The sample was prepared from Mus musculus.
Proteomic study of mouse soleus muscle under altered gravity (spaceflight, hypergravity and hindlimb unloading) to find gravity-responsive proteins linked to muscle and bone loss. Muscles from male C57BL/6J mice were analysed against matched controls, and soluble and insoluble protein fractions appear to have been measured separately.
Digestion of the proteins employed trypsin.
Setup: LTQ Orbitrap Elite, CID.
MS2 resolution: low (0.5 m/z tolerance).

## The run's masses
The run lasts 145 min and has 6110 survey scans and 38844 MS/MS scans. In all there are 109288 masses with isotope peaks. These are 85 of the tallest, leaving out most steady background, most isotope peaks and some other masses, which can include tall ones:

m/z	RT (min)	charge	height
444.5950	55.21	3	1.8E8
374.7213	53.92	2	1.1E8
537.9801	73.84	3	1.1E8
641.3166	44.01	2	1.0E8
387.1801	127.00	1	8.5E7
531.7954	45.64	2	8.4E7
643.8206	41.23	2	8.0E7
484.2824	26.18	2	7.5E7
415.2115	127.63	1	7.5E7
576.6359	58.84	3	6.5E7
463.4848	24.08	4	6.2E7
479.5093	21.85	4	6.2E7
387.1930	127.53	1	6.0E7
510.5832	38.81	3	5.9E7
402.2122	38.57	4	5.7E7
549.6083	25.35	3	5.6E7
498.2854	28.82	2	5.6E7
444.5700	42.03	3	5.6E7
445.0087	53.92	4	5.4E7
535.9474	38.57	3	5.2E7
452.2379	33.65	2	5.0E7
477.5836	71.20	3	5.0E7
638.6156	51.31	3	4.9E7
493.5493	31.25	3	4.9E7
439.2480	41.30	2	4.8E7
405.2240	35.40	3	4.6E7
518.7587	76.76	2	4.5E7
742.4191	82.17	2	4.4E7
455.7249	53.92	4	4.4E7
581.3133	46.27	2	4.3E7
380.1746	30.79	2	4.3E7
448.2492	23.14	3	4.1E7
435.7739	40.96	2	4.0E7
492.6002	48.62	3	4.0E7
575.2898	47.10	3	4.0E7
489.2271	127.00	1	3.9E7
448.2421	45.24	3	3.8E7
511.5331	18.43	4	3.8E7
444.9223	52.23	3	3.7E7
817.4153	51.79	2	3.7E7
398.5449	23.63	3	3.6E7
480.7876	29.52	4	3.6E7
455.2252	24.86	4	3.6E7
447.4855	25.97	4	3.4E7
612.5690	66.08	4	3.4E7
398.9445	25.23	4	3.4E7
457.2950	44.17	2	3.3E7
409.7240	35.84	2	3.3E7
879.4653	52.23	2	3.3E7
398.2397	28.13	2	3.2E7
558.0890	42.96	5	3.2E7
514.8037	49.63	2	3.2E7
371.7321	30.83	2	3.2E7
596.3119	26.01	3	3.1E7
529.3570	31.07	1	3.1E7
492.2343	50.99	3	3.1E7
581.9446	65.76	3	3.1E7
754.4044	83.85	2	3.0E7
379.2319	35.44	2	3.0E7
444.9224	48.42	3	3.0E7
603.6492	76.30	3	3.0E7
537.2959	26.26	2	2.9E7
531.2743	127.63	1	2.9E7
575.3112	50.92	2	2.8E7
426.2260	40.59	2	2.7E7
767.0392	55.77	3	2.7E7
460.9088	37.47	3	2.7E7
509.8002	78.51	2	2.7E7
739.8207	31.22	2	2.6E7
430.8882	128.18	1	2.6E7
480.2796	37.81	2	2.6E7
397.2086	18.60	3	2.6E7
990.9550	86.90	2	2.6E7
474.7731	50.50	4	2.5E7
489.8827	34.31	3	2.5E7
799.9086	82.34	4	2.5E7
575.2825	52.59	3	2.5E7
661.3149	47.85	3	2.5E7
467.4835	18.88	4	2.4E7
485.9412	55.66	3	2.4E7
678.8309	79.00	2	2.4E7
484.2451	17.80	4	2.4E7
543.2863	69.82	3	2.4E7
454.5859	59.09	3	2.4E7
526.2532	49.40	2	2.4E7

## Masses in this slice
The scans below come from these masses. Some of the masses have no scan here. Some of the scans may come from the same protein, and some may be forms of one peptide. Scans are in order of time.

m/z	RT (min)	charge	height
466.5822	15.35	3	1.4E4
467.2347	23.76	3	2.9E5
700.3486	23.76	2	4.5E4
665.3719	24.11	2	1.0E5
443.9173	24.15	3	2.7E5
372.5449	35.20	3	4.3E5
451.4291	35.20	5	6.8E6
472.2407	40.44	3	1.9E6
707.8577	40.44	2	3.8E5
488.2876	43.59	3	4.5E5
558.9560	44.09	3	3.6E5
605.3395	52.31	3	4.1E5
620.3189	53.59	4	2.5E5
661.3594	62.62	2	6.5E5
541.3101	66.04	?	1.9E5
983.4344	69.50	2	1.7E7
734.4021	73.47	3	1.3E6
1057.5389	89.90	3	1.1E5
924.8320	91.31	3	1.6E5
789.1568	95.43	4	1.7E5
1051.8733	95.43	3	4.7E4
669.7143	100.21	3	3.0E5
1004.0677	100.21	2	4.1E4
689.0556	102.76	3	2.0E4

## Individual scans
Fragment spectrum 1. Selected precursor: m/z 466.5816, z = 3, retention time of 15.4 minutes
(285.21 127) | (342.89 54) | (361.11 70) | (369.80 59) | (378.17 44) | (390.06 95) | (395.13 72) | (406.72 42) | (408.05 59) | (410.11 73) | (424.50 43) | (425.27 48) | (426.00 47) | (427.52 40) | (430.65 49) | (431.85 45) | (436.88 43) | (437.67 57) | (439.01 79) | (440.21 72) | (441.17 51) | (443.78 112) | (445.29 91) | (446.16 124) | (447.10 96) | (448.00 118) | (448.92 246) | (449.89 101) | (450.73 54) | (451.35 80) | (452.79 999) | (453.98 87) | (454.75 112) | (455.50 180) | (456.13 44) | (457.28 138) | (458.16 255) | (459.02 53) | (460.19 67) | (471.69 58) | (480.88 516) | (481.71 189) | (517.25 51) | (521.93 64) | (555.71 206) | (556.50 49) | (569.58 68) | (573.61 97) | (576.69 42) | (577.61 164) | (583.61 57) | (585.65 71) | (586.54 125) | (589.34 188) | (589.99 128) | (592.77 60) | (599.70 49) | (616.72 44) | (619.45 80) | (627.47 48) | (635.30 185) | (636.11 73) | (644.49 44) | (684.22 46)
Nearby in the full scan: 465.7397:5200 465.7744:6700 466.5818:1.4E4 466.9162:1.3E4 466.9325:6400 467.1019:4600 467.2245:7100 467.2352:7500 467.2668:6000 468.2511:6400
Assignment: KVQMVKDAHEGR (0.99)
Peak labels: y3 (361.11), y6 (684.22), y11++ (635.30)

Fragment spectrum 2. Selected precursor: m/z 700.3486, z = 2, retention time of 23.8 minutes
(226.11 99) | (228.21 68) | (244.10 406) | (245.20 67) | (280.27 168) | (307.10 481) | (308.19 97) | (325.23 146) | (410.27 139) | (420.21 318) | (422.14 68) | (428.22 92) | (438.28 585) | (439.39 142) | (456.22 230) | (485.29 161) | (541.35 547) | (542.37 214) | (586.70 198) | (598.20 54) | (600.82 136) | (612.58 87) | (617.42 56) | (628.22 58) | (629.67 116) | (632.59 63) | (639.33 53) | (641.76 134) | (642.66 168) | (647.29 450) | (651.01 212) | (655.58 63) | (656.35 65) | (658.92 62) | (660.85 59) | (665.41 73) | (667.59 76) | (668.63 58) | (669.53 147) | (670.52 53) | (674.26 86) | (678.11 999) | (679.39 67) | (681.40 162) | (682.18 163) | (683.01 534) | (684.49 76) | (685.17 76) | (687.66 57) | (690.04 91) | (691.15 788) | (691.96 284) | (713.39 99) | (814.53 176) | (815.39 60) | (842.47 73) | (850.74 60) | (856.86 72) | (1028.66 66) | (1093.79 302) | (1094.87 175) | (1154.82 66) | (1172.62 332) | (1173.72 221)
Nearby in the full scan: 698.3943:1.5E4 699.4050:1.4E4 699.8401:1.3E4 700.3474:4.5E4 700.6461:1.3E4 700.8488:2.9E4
Assignment: VQGSTLTYKDC(+57.02)K (0.99)
Peak labels: y2 (307.10), y3 (422.14), y5 (713.39), y6 (814.53), y8 (1028.66), y10 (1172.62), y11++ (651.01), b2 (228.21), b7 (687.66), b8 (850.74), b10 (1093.79), y10-H2O (1154.82), b5-NH3 (456.22), b7-H2O (669.53), p-H2O++ (691.15), y6 M+1 (815.39), b10 M+1 (1094.87), y10 M+1 (1173.72)

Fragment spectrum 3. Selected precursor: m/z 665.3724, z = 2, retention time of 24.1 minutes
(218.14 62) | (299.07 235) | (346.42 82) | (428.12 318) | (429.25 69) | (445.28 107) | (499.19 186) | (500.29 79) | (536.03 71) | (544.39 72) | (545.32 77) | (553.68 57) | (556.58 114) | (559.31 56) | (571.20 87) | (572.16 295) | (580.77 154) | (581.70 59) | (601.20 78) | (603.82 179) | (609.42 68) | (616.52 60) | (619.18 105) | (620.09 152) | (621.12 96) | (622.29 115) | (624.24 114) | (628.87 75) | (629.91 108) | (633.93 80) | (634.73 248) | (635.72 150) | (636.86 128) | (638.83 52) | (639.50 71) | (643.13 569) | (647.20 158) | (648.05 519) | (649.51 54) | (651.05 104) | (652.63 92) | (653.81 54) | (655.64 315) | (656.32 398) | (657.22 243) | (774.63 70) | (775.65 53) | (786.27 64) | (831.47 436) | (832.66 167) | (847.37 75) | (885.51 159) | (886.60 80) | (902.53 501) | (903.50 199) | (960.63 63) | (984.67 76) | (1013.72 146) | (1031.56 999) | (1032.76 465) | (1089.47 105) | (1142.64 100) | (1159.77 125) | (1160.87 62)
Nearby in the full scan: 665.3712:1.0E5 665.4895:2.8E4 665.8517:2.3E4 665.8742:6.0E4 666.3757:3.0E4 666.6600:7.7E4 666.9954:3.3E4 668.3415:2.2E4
Assignment: (+57.02)-IQEAGTEVVKAK (0.90)
Peak labels: y2 (218.14), y3 (346.42), y4 (445.28), y5 (544.39), y7 (774.63), y8 (831.47), y9 (902.53), y10 (1031.56), y11 (1159.77), b2 (299.07), b3 (428.12), b4 (499.19), b7 (786.27), b8 (885.51), b9 (984.67), y11-NH3 (1142.64), p-H2O++ (656.32), b3 M+1 (429.25), b4 M+1 (500.29), y8 M+1 (832.66), b8 M+1 (886.60), y9 M+1 (903.50), y11 M+1 (1160.87)

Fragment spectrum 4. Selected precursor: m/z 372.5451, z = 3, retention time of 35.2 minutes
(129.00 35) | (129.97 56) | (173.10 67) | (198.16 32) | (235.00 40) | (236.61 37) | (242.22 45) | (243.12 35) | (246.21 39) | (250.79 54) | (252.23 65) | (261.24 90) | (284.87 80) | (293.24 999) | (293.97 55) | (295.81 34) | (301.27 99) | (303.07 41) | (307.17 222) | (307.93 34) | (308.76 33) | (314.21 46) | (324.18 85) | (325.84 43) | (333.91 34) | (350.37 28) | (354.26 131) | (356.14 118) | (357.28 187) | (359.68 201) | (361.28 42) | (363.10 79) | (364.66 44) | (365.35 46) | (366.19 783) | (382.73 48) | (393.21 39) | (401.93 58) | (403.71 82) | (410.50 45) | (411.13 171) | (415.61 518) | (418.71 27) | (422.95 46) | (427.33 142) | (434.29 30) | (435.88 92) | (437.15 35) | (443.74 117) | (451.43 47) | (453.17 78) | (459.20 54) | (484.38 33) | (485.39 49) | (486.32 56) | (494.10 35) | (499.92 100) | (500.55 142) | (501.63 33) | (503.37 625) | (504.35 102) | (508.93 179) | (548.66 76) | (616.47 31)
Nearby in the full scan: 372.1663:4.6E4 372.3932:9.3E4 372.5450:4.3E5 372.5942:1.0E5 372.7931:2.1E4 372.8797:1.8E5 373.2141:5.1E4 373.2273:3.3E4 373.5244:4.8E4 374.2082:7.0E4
Assignment: K(+57.02)QWLQEVK (0.20); alternatively (+57.02)-KQWLQEVK (0.10); alternatively anything else (0.70)
The site of the modification is ambiguous.
Peak labels, taking the likeliest candidate: y2 (246.21), y4 (503.37), y5 (616.47), b2 (314.21), b4++ (307.17), b6++ (435.88), y3-H2O (357.28), y4 M+1 (504.35)

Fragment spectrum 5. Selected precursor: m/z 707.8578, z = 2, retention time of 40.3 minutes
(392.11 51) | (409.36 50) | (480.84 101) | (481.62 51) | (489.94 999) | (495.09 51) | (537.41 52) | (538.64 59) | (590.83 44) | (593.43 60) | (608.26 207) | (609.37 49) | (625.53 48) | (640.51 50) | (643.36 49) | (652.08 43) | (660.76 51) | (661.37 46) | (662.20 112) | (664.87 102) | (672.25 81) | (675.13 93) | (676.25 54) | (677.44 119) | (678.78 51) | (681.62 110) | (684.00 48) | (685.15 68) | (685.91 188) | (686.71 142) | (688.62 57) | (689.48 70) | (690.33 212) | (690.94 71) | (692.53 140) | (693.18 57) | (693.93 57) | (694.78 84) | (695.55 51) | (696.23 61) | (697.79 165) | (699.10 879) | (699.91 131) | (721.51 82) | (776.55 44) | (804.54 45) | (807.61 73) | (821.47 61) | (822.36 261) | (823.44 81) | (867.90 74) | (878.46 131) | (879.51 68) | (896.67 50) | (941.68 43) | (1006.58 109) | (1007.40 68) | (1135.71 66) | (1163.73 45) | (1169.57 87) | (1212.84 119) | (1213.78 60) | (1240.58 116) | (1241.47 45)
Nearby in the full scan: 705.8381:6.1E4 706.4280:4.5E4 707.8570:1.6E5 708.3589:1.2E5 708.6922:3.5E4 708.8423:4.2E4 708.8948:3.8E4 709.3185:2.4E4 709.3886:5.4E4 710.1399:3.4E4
Assignment: FSSDRTIAQYAR (0.99)
Peak labels: y4 (537.41), y5 (608.26), y6 (721.51), y7 (822.36), y8++ (489.94), y10++ (590.83), b5 (593.43), b7 (807.61), b8 (878.46), b9 (1006.58), b10 (1169.57), b11 (1240.58), y3-NH3 (392.11), y7-H2O (804.54), y8-H2O++ (480.84), b6-NH3 (677.44), p-H2O++ (699.10), y5 M+1 (609.37), y7 M+1 (823.44), b8 M+1 (879.51), b9 M+1 (1007.40), b11 M+1 (1241.47)

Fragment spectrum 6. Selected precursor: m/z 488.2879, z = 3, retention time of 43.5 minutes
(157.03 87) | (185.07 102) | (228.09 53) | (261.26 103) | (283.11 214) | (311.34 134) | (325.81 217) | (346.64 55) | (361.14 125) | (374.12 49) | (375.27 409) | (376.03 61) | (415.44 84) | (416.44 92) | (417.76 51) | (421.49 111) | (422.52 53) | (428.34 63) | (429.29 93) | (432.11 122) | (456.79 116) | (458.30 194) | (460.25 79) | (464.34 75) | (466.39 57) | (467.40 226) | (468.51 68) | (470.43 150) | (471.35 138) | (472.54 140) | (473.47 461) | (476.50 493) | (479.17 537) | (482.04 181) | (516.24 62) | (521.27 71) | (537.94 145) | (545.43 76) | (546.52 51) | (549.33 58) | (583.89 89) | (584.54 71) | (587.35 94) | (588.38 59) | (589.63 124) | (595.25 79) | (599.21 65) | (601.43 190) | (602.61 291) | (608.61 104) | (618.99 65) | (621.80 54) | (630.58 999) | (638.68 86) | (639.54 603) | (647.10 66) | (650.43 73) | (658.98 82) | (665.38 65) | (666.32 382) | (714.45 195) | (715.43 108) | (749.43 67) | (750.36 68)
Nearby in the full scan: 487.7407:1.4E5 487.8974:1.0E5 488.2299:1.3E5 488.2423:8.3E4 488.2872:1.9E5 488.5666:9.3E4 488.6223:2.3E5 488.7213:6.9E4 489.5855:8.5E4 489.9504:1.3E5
Assignment: GIRH(+57.02)EVININLK (0.45); alternatively (+57.02)-GIRHEVININLK (0.20); alternatively GIRHE(+57.02)VININLK (0.05); alternatively anything else (0.30)
The site of the modification is ambiguous.
Peak labels, taking the likeliest candidate: y5 (601.43), y6 (714.45), y10++ (647.10), b4 (521.27), b4++ (261.26), b5 (650.43), b5++ (325.81), b6 (749.43), b6++ (375.27), b9++ (545.43), b10++ (602.61), b11++ (658.98), y6 M+1 (715.43)

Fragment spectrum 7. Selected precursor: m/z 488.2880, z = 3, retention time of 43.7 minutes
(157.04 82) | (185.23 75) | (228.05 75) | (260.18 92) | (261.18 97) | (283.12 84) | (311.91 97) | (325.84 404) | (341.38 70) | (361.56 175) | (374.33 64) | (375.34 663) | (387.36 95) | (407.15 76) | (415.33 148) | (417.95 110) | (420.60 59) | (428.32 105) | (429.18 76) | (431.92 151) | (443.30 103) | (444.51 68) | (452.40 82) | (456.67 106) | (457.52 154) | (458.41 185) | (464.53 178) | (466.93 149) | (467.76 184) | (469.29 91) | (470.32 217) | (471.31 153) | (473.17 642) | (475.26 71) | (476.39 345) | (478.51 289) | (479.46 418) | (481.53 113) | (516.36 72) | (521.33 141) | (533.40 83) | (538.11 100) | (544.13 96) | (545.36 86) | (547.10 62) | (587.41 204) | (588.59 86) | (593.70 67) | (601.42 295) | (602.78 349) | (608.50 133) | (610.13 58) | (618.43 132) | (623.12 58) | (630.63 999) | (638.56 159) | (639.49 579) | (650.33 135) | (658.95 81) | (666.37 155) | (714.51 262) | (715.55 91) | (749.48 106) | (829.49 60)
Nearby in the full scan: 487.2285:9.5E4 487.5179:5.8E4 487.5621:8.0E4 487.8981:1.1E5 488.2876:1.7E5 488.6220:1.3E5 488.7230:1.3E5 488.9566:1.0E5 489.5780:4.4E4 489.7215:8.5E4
Assignment: (+57.02)-GIRHEVININLK (0.65); alternatively anything else (0.35)
Peak labels: y2 (260.18), y3 (374.33), y5 (601.42), y6 (714.51), y10++ (618.43), b2 (228.05), b4 (521.33), b4++ (261.18), b5 (650.33), b5++ (325.84), b6 (749.48), b6++ (375.34), b7++ (431.92), b10++ (602.78), b11++ (658.95), y4-H2O (469.29), y4-NH3 (470.32), y6 M+1 (715.55)

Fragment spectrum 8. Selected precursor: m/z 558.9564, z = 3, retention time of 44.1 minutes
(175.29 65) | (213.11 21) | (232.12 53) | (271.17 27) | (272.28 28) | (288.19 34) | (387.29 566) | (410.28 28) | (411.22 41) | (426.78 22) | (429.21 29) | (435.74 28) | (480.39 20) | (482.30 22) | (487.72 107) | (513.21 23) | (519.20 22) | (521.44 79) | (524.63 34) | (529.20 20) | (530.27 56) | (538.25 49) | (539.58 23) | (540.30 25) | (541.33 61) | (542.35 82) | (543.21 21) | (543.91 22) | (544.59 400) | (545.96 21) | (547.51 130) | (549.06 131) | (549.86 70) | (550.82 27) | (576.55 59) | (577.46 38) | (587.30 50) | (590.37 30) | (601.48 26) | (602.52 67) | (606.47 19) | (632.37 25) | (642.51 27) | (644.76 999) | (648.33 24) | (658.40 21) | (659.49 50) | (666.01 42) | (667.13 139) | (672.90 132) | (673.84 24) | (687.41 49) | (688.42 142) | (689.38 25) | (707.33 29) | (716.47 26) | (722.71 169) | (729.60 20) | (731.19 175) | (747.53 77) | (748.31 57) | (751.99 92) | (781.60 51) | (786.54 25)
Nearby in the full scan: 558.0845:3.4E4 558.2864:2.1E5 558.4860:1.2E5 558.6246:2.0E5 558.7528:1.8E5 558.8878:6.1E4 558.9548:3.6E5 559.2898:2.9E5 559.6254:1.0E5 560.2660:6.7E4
Assignment: LTKEFSVYMTKDGR (0.99)
Peak labels: y1 (175.29), y5 (576.55), y11++ (667.13), y12++ (731.19), y12+++ (487.72), b12++ (722.71), b6-H2O (688.42), b6-H2O M+1 (689.38)

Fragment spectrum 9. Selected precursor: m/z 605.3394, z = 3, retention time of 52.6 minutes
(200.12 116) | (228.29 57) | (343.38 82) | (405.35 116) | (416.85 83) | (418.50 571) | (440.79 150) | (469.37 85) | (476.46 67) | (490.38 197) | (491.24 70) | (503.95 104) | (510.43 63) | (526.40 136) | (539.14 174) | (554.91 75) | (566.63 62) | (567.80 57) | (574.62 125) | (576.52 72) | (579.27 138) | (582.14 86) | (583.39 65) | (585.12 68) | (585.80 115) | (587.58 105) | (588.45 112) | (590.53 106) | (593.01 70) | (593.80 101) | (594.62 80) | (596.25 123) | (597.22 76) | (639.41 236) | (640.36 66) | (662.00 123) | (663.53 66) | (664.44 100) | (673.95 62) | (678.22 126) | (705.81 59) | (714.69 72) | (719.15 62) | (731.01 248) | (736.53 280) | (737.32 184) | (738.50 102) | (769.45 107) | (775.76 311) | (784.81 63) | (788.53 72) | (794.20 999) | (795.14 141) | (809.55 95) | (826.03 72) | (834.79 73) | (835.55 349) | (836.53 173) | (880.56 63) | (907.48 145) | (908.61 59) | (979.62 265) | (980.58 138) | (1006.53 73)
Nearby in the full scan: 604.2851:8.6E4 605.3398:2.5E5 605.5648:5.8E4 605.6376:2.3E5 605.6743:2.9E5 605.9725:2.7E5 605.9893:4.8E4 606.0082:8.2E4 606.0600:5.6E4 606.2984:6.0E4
Assignment: (+57.02)-GLDPARVNVPVIGGHAGK (0.65); alternatively anything else (0.35)
Peak labels: y5 (469.37), y6 (526.40), y7 (639.41), y9 (835.55), y9++ (418.50), y12++ (574.62), y15++ (736.53), y16++ (794.20), b2 (228.29), b3 (343.38), b8 (880.56), b8++ (440.79), b9 (979.62), b9++ (490.38), b10++ (539.14), b11++ (588.45), b17++ (834.79), b13-H2O++ (664.44), a2 (200.12), y7 M+1 (640.36), y9 M+1 (836.53), b9 M+1 (980.58)

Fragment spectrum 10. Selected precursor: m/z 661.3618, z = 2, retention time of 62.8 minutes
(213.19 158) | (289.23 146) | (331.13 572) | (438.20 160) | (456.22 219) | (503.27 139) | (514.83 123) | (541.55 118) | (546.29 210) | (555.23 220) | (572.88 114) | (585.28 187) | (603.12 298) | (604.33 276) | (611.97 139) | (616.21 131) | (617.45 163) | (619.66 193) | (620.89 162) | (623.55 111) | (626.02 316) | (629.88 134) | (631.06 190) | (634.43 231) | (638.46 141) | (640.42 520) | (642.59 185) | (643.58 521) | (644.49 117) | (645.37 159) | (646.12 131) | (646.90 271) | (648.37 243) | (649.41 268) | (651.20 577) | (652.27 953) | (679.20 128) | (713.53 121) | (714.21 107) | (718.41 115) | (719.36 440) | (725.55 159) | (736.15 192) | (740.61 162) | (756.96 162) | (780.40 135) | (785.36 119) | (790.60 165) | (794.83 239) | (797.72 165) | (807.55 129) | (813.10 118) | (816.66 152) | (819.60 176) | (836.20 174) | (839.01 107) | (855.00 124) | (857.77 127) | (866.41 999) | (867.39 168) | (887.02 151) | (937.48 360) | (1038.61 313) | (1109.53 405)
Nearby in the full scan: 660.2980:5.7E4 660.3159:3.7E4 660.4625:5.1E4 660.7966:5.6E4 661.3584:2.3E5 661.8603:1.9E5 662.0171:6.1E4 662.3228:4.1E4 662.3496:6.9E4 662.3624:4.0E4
Assignment: VLATAFDTTLGGR (0.99)
Peak labels: y3 (289.23), y5 (503.27), y6 (604.33), y7 (719.36), y8 (866.41), y9 (937.48), y10 (1038.61), y11 (1109.53), y11++ (555.23), y12++ (611.97), b2 (213.19), b5 (456.22), b7 (718.41), b5-H2O (438.20), b6-H2O (585.28), p-H2O++ (652.27), y8 M+1 (867.39)

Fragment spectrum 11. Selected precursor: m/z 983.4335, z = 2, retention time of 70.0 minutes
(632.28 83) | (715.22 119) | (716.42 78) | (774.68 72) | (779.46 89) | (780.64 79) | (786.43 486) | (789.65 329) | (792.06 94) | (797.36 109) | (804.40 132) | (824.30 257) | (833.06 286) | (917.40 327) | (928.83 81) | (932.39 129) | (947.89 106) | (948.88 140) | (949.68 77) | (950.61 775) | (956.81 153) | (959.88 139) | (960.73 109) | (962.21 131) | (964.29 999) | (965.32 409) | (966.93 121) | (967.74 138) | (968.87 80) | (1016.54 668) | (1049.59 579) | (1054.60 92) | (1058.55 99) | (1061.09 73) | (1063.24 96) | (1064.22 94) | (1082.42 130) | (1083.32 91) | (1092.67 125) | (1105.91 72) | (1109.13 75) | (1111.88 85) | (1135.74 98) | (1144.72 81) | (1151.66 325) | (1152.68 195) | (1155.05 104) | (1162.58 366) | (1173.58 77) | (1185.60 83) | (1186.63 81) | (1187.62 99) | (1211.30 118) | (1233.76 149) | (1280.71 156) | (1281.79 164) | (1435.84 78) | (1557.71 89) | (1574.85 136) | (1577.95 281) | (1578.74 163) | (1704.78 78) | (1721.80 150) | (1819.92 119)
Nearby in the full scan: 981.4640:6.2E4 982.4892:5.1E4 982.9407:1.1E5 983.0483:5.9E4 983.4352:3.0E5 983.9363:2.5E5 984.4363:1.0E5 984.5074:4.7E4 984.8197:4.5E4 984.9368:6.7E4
Assignment: no peptide assigned

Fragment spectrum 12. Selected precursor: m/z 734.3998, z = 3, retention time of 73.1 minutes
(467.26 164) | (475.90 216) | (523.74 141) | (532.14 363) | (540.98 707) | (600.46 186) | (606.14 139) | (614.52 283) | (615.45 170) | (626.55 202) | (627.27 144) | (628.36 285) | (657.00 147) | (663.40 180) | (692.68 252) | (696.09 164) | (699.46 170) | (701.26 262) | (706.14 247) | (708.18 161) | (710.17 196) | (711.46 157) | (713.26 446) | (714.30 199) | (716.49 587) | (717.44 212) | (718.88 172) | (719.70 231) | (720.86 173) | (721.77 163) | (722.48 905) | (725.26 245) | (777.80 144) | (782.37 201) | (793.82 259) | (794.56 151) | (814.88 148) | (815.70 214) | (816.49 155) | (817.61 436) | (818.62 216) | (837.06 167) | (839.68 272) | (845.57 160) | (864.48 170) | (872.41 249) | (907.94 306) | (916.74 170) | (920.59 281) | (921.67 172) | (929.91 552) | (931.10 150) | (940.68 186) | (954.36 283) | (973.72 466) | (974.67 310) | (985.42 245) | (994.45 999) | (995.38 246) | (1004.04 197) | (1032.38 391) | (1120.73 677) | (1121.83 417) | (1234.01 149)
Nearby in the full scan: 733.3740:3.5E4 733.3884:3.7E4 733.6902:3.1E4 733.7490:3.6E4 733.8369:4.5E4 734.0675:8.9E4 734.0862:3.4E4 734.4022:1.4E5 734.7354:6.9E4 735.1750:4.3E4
Assignment: HGVYNPNK(+58.01)IFGVTTLDIVR (0.75); alternatively anything else (0.25)
Peak labels: y6 (716.49), y7 (817.61), y8 (916.74), y9 (973.72), y10 (1120.73), y17++ (1004.04), y18++ (1032.38), b7 (782.37), b16++ (907.94), y6-NH3 (699.46), y6 M+1 (717.44), y7 M+1 (818.62), y9 M+1 (974.67), y10 M+1 (1121.83)

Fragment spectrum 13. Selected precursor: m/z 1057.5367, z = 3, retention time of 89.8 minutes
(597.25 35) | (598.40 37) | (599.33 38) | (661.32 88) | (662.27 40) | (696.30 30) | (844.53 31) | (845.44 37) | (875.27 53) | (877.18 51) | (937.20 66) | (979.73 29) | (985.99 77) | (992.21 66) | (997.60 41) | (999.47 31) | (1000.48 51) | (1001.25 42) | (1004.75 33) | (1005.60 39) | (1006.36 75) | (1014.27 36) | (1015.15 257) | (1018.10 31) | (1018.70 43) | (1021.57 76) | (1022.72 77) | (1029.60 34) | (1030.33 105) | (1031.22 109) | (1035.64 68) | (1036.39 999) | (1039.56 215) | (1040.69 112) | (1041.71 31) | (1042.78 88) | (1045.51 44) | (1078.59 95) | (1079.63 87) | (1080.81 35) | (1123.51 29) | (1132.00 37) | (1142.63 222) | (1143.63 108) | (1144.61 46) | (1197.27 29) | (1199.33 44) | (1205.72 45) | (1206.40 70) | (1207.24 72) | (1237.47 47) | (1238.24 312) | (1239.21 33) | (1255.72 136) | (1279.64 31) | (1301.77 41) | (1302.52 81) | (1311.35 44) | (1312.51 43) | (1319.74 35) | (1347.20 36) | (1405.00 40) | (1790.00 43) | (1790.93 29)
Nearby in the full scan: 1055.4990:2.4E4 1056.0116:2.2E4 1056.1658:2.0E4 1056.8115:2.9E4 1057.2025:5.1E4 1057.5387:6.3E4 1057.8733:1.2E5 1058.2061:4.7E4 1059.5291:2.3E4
Assignment: TNFDAFPDKVAIQLN(+0.98)DTHPSLAIPELM(+15.99)R (0.50); alternatively TNFDAFPDKVAIQ(+0.98)LNDTHPSLAIPELM(+15.99)R (0.35); alternatively TNFDAFPDKVAIQ(+0.98)LNDTHPSLAIP(+15.99)ELMR (0.10)
The site of the modification is ambiguous.
Peak labels, taking the likeliest candidate: y5 (661.32), y7 (845.44), y9 (1045.51), y10 (1142.63), y11 (1279.64), y18++ (1018.70), y20++ (1132.00), y22++ (1238.24), y24++ (1347.20), b6 (696.30), b9 (1036.39), b11 (1206.40), b12 (1319.74), b18++ (1015.15), b22++ (1199.33), b23++ (1255.72), b12-NH3 or y23-H2O++ (1302.52), y5 M+1 (662.27), y10 M+1 (1143.63)

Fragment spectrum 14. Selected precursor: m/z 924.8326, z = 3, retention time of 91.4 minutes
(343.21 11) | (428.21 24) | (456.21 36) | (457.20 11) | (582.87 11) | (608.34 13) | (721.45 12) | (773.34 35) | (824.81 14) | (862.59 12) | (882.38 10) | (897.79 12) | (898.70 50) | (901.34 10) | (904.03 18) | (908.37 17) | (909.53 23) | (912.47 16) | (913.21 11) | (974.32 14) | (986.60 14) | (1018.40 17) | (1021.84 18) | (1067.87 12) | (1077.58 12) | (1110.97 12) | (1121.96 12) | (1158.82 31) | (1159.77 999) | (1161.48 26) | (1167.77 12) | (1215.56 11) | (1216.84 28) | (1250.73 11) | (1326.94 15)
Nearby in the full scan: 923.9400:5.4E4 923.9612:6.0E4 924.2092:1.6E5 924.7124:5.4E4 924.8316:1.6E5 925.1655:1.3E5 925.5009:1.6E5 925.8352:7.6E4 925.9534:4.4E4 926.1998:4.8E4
Assignment: VGDAIPSVEVFEGEPGKKVNLAELFK (0.60); alternatively anything else (0.40)
Peak labels: y21+++ (773.34), b5 (456.21), a5 (428.21), b5 M+1 (457.20)

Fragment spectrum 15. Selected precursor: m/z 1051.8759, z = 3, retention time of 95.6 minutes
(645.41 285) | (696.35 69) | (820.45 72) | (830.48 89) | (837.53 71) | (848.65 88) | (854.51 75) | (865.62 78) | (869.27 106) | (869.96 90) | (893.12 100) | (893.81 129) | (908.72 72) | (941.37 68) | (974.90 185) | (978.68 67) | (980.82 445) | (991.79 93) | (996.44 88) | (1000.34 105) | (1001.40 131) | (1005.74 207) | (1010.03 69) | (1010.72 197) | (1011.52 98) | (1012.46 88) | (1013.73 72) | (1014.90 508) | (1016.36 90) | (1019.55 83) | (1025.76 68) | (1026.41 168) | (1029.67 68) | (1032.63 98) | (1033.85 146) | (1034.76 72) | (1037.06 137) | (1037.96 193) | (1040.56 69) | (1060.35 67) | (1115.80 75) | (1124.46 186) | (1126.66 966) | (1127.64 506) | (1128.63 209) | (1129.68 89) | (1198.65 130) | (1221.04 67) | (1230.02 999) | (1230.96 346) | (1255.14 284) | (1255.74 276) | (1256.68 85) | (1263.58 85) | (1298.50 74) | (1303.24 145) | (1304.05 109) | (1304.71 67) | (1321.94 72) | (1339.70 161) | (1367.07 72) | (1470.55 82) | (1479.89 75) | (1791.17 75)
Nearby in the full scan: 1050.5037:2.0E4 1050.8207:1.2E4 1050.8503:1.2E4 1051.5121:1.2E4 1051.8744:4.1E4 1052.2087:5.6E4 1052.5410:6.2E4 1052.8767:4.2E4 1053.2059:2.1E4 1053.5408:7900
Assignment: TNFDAFPDKVAIQLNDTHPSLAIPELMR (0.90)
Peak labels: y5 (645.41), y9 (1029.67), y10 (1126.66), y11 (1263.58), y13 (1479.89), y17++ (974.90), y18++ (1010.03), y22++ (1230.02), y22+++ (820.45), y23++ (1303.24), y23+++ (869.27), y24+++ (893.12), b6 (696.35), b18++ (1014.90), b22++ (1198.65), b23++ (1255.14), b9-NH3 (1019.55), b18-H2O++ (1005.74), y10 M+1 (1127.64)

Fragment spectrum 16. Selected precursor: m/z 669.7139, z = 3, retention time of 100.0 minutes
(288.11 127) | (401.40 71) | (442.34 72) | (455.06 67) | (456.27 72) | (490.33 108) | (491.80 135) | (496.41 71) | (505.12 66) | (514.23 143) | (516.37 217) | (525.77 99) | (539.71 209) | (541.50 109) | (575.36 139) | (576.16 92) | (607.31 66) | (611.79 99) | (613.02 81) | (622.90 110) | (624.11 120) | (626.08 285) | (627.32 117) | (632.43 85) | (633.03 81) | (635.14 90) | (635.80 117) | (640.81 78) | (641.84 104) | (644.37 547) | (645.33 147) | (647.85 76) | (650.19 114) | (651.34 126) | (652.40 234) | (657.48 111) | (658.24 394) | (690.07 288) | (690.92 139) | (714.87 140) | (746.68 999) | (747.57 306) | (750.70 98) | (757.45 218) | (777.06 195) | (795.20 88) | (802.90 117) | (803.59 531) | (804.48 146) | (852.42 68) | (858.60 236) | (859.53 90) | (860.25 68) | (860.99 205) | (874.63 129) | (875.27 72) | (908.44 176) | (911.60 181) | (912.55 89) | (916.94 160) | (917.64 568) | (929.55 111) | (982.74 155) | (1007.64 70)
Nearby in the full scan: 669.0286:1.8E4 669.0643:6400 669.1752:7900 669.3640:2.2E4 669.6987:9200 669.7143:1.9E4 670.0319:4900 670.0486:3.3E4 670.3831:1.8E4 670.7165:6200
Assignment: LKQEYFVVAATLQDIIR (0.99)
Peak labels: y2 (288.11), y3 (401.40), y4 (516.37), y5 (644.37), y6 (757.45), y7 (858.60), y8 (929.55), b7 (908.44), b8 (1007.64), b9++ (539.71), b10++ (575.36), b11++ (626.08), b13++ (746.68), b14++ (803.59), b16++ (916.94), y8-H2O++ (456.27), y7 M+1 (859.53)

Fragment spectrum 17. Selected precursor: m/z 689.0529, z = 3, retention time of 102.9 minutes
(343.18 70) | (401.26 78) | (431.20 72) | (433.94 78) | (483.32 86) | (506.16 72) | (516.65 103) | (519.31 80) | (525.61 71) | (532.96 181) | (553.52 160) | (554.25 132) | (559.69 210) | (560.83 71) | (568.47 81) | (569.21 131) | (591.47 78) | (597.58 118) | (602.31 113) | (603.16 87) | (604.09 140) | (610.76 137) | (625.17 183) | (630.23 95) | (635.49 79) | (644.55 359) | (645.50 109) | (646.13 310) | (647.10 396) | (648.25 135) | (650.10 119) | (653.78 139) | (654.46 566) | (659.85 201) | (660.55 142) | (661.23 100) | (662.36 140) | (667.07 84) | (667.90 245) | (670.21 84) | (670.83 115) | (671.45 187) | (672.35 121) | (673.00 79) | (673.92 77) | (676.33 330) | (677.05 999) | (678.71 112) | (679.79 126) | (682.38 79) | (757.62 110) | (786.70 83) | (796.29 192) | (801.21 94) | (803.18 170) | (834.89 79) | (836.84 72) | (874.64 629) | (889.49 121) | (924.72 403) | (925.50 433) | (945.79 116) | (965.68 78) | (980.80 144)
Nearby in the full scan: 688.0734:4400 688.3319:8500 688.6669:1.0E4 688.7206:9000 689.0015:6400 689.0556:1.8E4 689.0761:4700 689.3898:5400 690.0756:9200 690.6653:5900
Assignment: LK(+58.01)QEYFVVAATLQDIIR (0.35); alternatively anything else (0.65)
Peak labels: y3 (401.26), y5 (644.55), y6 (757.62), b15++ (889.49), y5 M+1 (645.50)

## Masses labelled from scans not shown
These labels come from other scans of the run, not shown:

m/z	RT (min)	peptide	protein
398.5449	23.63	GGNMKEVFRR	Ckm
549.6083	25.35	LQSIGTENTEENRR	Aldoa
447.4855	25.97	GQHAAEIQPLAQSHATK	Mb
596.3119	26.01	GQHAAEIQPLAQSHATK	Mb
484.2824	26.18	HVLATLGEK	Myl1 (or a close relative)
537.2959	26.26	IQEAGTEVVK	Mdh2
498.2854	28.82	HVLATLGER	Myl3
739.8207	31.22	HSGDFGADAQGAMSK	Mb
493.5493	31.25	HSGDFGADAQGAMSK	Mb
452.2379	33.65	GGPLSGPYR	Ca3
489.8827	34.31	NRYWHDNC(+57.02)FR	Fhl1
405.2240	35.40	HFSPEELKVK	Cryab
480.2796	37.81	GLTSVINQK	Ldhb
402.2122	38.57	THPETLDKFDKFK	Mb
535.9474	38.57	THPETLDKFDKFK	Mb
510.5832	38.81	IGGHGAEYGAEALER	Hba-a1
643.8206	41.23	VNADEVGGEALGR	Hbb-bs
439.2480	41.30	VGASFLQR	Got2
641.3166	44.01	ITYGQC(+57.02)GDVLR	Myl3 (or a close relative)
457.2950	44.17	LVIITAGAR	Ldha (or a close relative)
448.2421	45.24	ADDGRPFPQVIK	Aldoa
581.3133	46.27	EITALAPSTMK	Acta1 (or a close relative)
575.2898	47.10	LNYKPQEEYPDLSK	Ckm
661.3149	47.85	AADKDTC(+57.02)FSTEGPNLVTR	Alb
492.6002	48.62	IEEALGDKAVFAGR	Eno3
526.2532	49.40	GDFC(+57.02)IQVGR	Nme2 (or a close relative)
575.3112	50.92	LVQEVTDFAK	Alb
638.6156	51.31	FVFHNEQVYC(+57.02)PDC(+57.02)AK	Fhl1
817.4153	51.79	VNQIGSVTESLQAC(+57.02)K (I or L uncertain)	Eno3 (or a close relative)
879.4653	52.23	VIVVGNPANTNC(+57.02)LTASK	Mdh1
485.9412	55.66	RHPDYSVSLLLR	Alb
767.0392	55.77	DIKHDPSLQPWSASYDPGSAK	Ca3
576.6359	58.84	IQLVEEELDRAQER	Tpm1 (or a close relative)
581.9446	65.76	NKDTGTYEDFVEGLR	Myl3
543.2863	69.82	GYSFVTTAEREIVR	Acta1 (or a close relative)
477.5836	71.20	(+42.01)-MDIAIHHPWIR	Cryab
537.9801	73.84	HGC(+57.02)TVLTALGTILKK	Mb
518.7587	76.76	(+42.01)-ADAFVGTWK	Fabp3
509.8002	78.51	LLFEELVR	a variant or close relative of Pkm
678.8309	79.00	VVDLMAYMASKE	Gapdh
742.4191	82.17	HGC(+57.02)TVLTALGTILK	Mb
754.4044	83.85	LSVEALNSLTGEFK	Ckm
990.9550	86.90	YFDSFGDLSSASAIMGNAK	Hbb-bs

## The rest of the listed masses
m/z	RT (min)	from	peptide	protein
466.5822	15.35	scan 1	KVQMVKDAHEGR	Klhl40
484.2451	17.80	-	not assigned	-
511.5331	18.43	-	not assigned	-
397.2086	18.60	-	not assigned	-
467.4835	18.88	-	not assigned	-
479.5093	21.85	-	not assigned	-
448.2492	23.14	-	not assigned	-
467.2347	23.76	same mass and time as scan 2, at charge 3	VQGSTLTYKDC(+57.02)K	Aamdc
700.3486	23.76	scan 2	VQGSTLTYKDC(+57.02)K	Aamdc
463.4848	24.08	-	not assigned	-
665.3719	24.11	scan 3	(+57.02)-IQEAGTEVVKAK	Mdh2
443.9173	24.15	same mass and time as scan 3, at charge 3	(+57.02)-IQEAGTEVVKAK	Mdh2
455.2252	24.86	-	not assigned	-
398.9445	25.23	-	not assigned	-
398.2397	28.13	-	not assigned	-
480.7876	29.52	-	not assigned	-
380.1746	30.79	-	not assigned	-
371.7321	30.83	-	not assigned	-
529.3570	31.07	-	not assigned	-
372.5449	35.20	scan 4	K(+57.02)QWLQEVK (only a guess)	Got2, if the peptide is right
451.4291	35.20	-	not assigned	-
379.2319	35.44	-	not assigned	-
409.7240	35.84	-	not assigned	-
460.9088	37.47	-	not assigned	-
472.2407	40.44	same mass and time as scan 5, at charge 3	FSSDRTIAQYAR	Pygm
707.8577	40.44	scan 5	FSSDRTIAQYAR	Pygm
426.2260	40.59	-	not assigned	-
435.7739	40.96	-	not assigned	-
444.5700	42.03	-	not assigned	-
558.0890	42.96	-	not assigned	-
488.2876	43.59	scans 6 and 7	(+57.02)-GIRHEVININLK (uncertain)	Gsto1 (or a close relative), if the peptide is right
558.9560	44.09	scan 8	LTKEFSVYMTKDGR	Got2
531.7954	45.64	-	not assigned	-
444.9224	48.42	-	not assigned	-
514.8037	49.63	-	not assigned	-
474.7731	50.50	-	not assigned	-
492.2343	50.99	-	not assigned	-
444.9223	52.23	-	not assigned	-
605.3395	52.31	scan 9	(+57.02)-GLDPARVNVPVIGGHAGK (uncertain)	Mdh2, if the peptide is right
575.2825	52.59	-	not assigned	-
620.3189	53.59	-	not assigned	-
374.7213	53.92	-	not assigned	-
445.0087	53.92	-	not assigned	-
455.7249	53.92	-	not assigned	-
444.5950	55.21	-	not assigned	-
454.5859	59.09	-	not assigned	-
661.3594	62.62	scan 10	VLATAFDTTLGGR	Hspa4
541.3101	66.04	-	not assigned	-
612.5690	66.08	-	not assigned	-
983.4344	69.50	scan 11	not assigned	-
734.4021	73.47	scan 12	HGVYNPNK(+58.01)IFGVTTLDIVR (uncertain)	Mdh2, if the peptide is right
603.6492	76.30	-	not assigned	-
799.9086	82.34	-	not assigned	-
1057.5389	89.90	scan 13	TNFDAFPDKVAIQLN(+0.98)DTHPSLAIPELM(+15.99)R (site uncertain)	Pygm
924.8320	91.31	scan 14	VGDAIPSVEVFEGEPGKKVNLAELFK (uncertain)	Prdx5, if the peptide is right
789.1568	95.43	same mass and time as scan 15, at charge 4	TNFDAFPDKVAIQLNDTHPSLAIPELMR	Pygm
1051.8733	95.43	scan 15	TNFDAFPDKVAIQLNDTHPSLAIPELMR	Pygm
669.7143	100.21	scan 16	LKQEYFVVAATLQDIIR	Pygm (or a close relative)
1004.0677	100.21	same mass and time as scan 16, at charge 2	LKQEYFVVAATLQDIIR	Pygm (or a close relative)
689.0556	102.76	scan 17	LK(+58.01)QEYFVVAATLQDIIR (only a guess)	Pygm (or a close relative), if the peptide is right
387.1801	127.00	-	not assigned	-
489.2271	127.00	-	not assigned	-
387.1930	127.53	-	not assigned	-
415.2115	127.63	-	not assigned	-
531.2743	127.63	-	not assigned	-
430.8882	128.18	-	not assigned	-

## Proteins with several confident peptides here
- Scans 5, 13, 15 and 16: 3 peptides of Glycogen phosphorylase, muscle form (Pygm, Q9WUB3). These scans cover residues 294-310, 325-352 and 812-823 of its 842 residues. 1 of the peptides could also come from a close relative. Scan 17 may belong here too.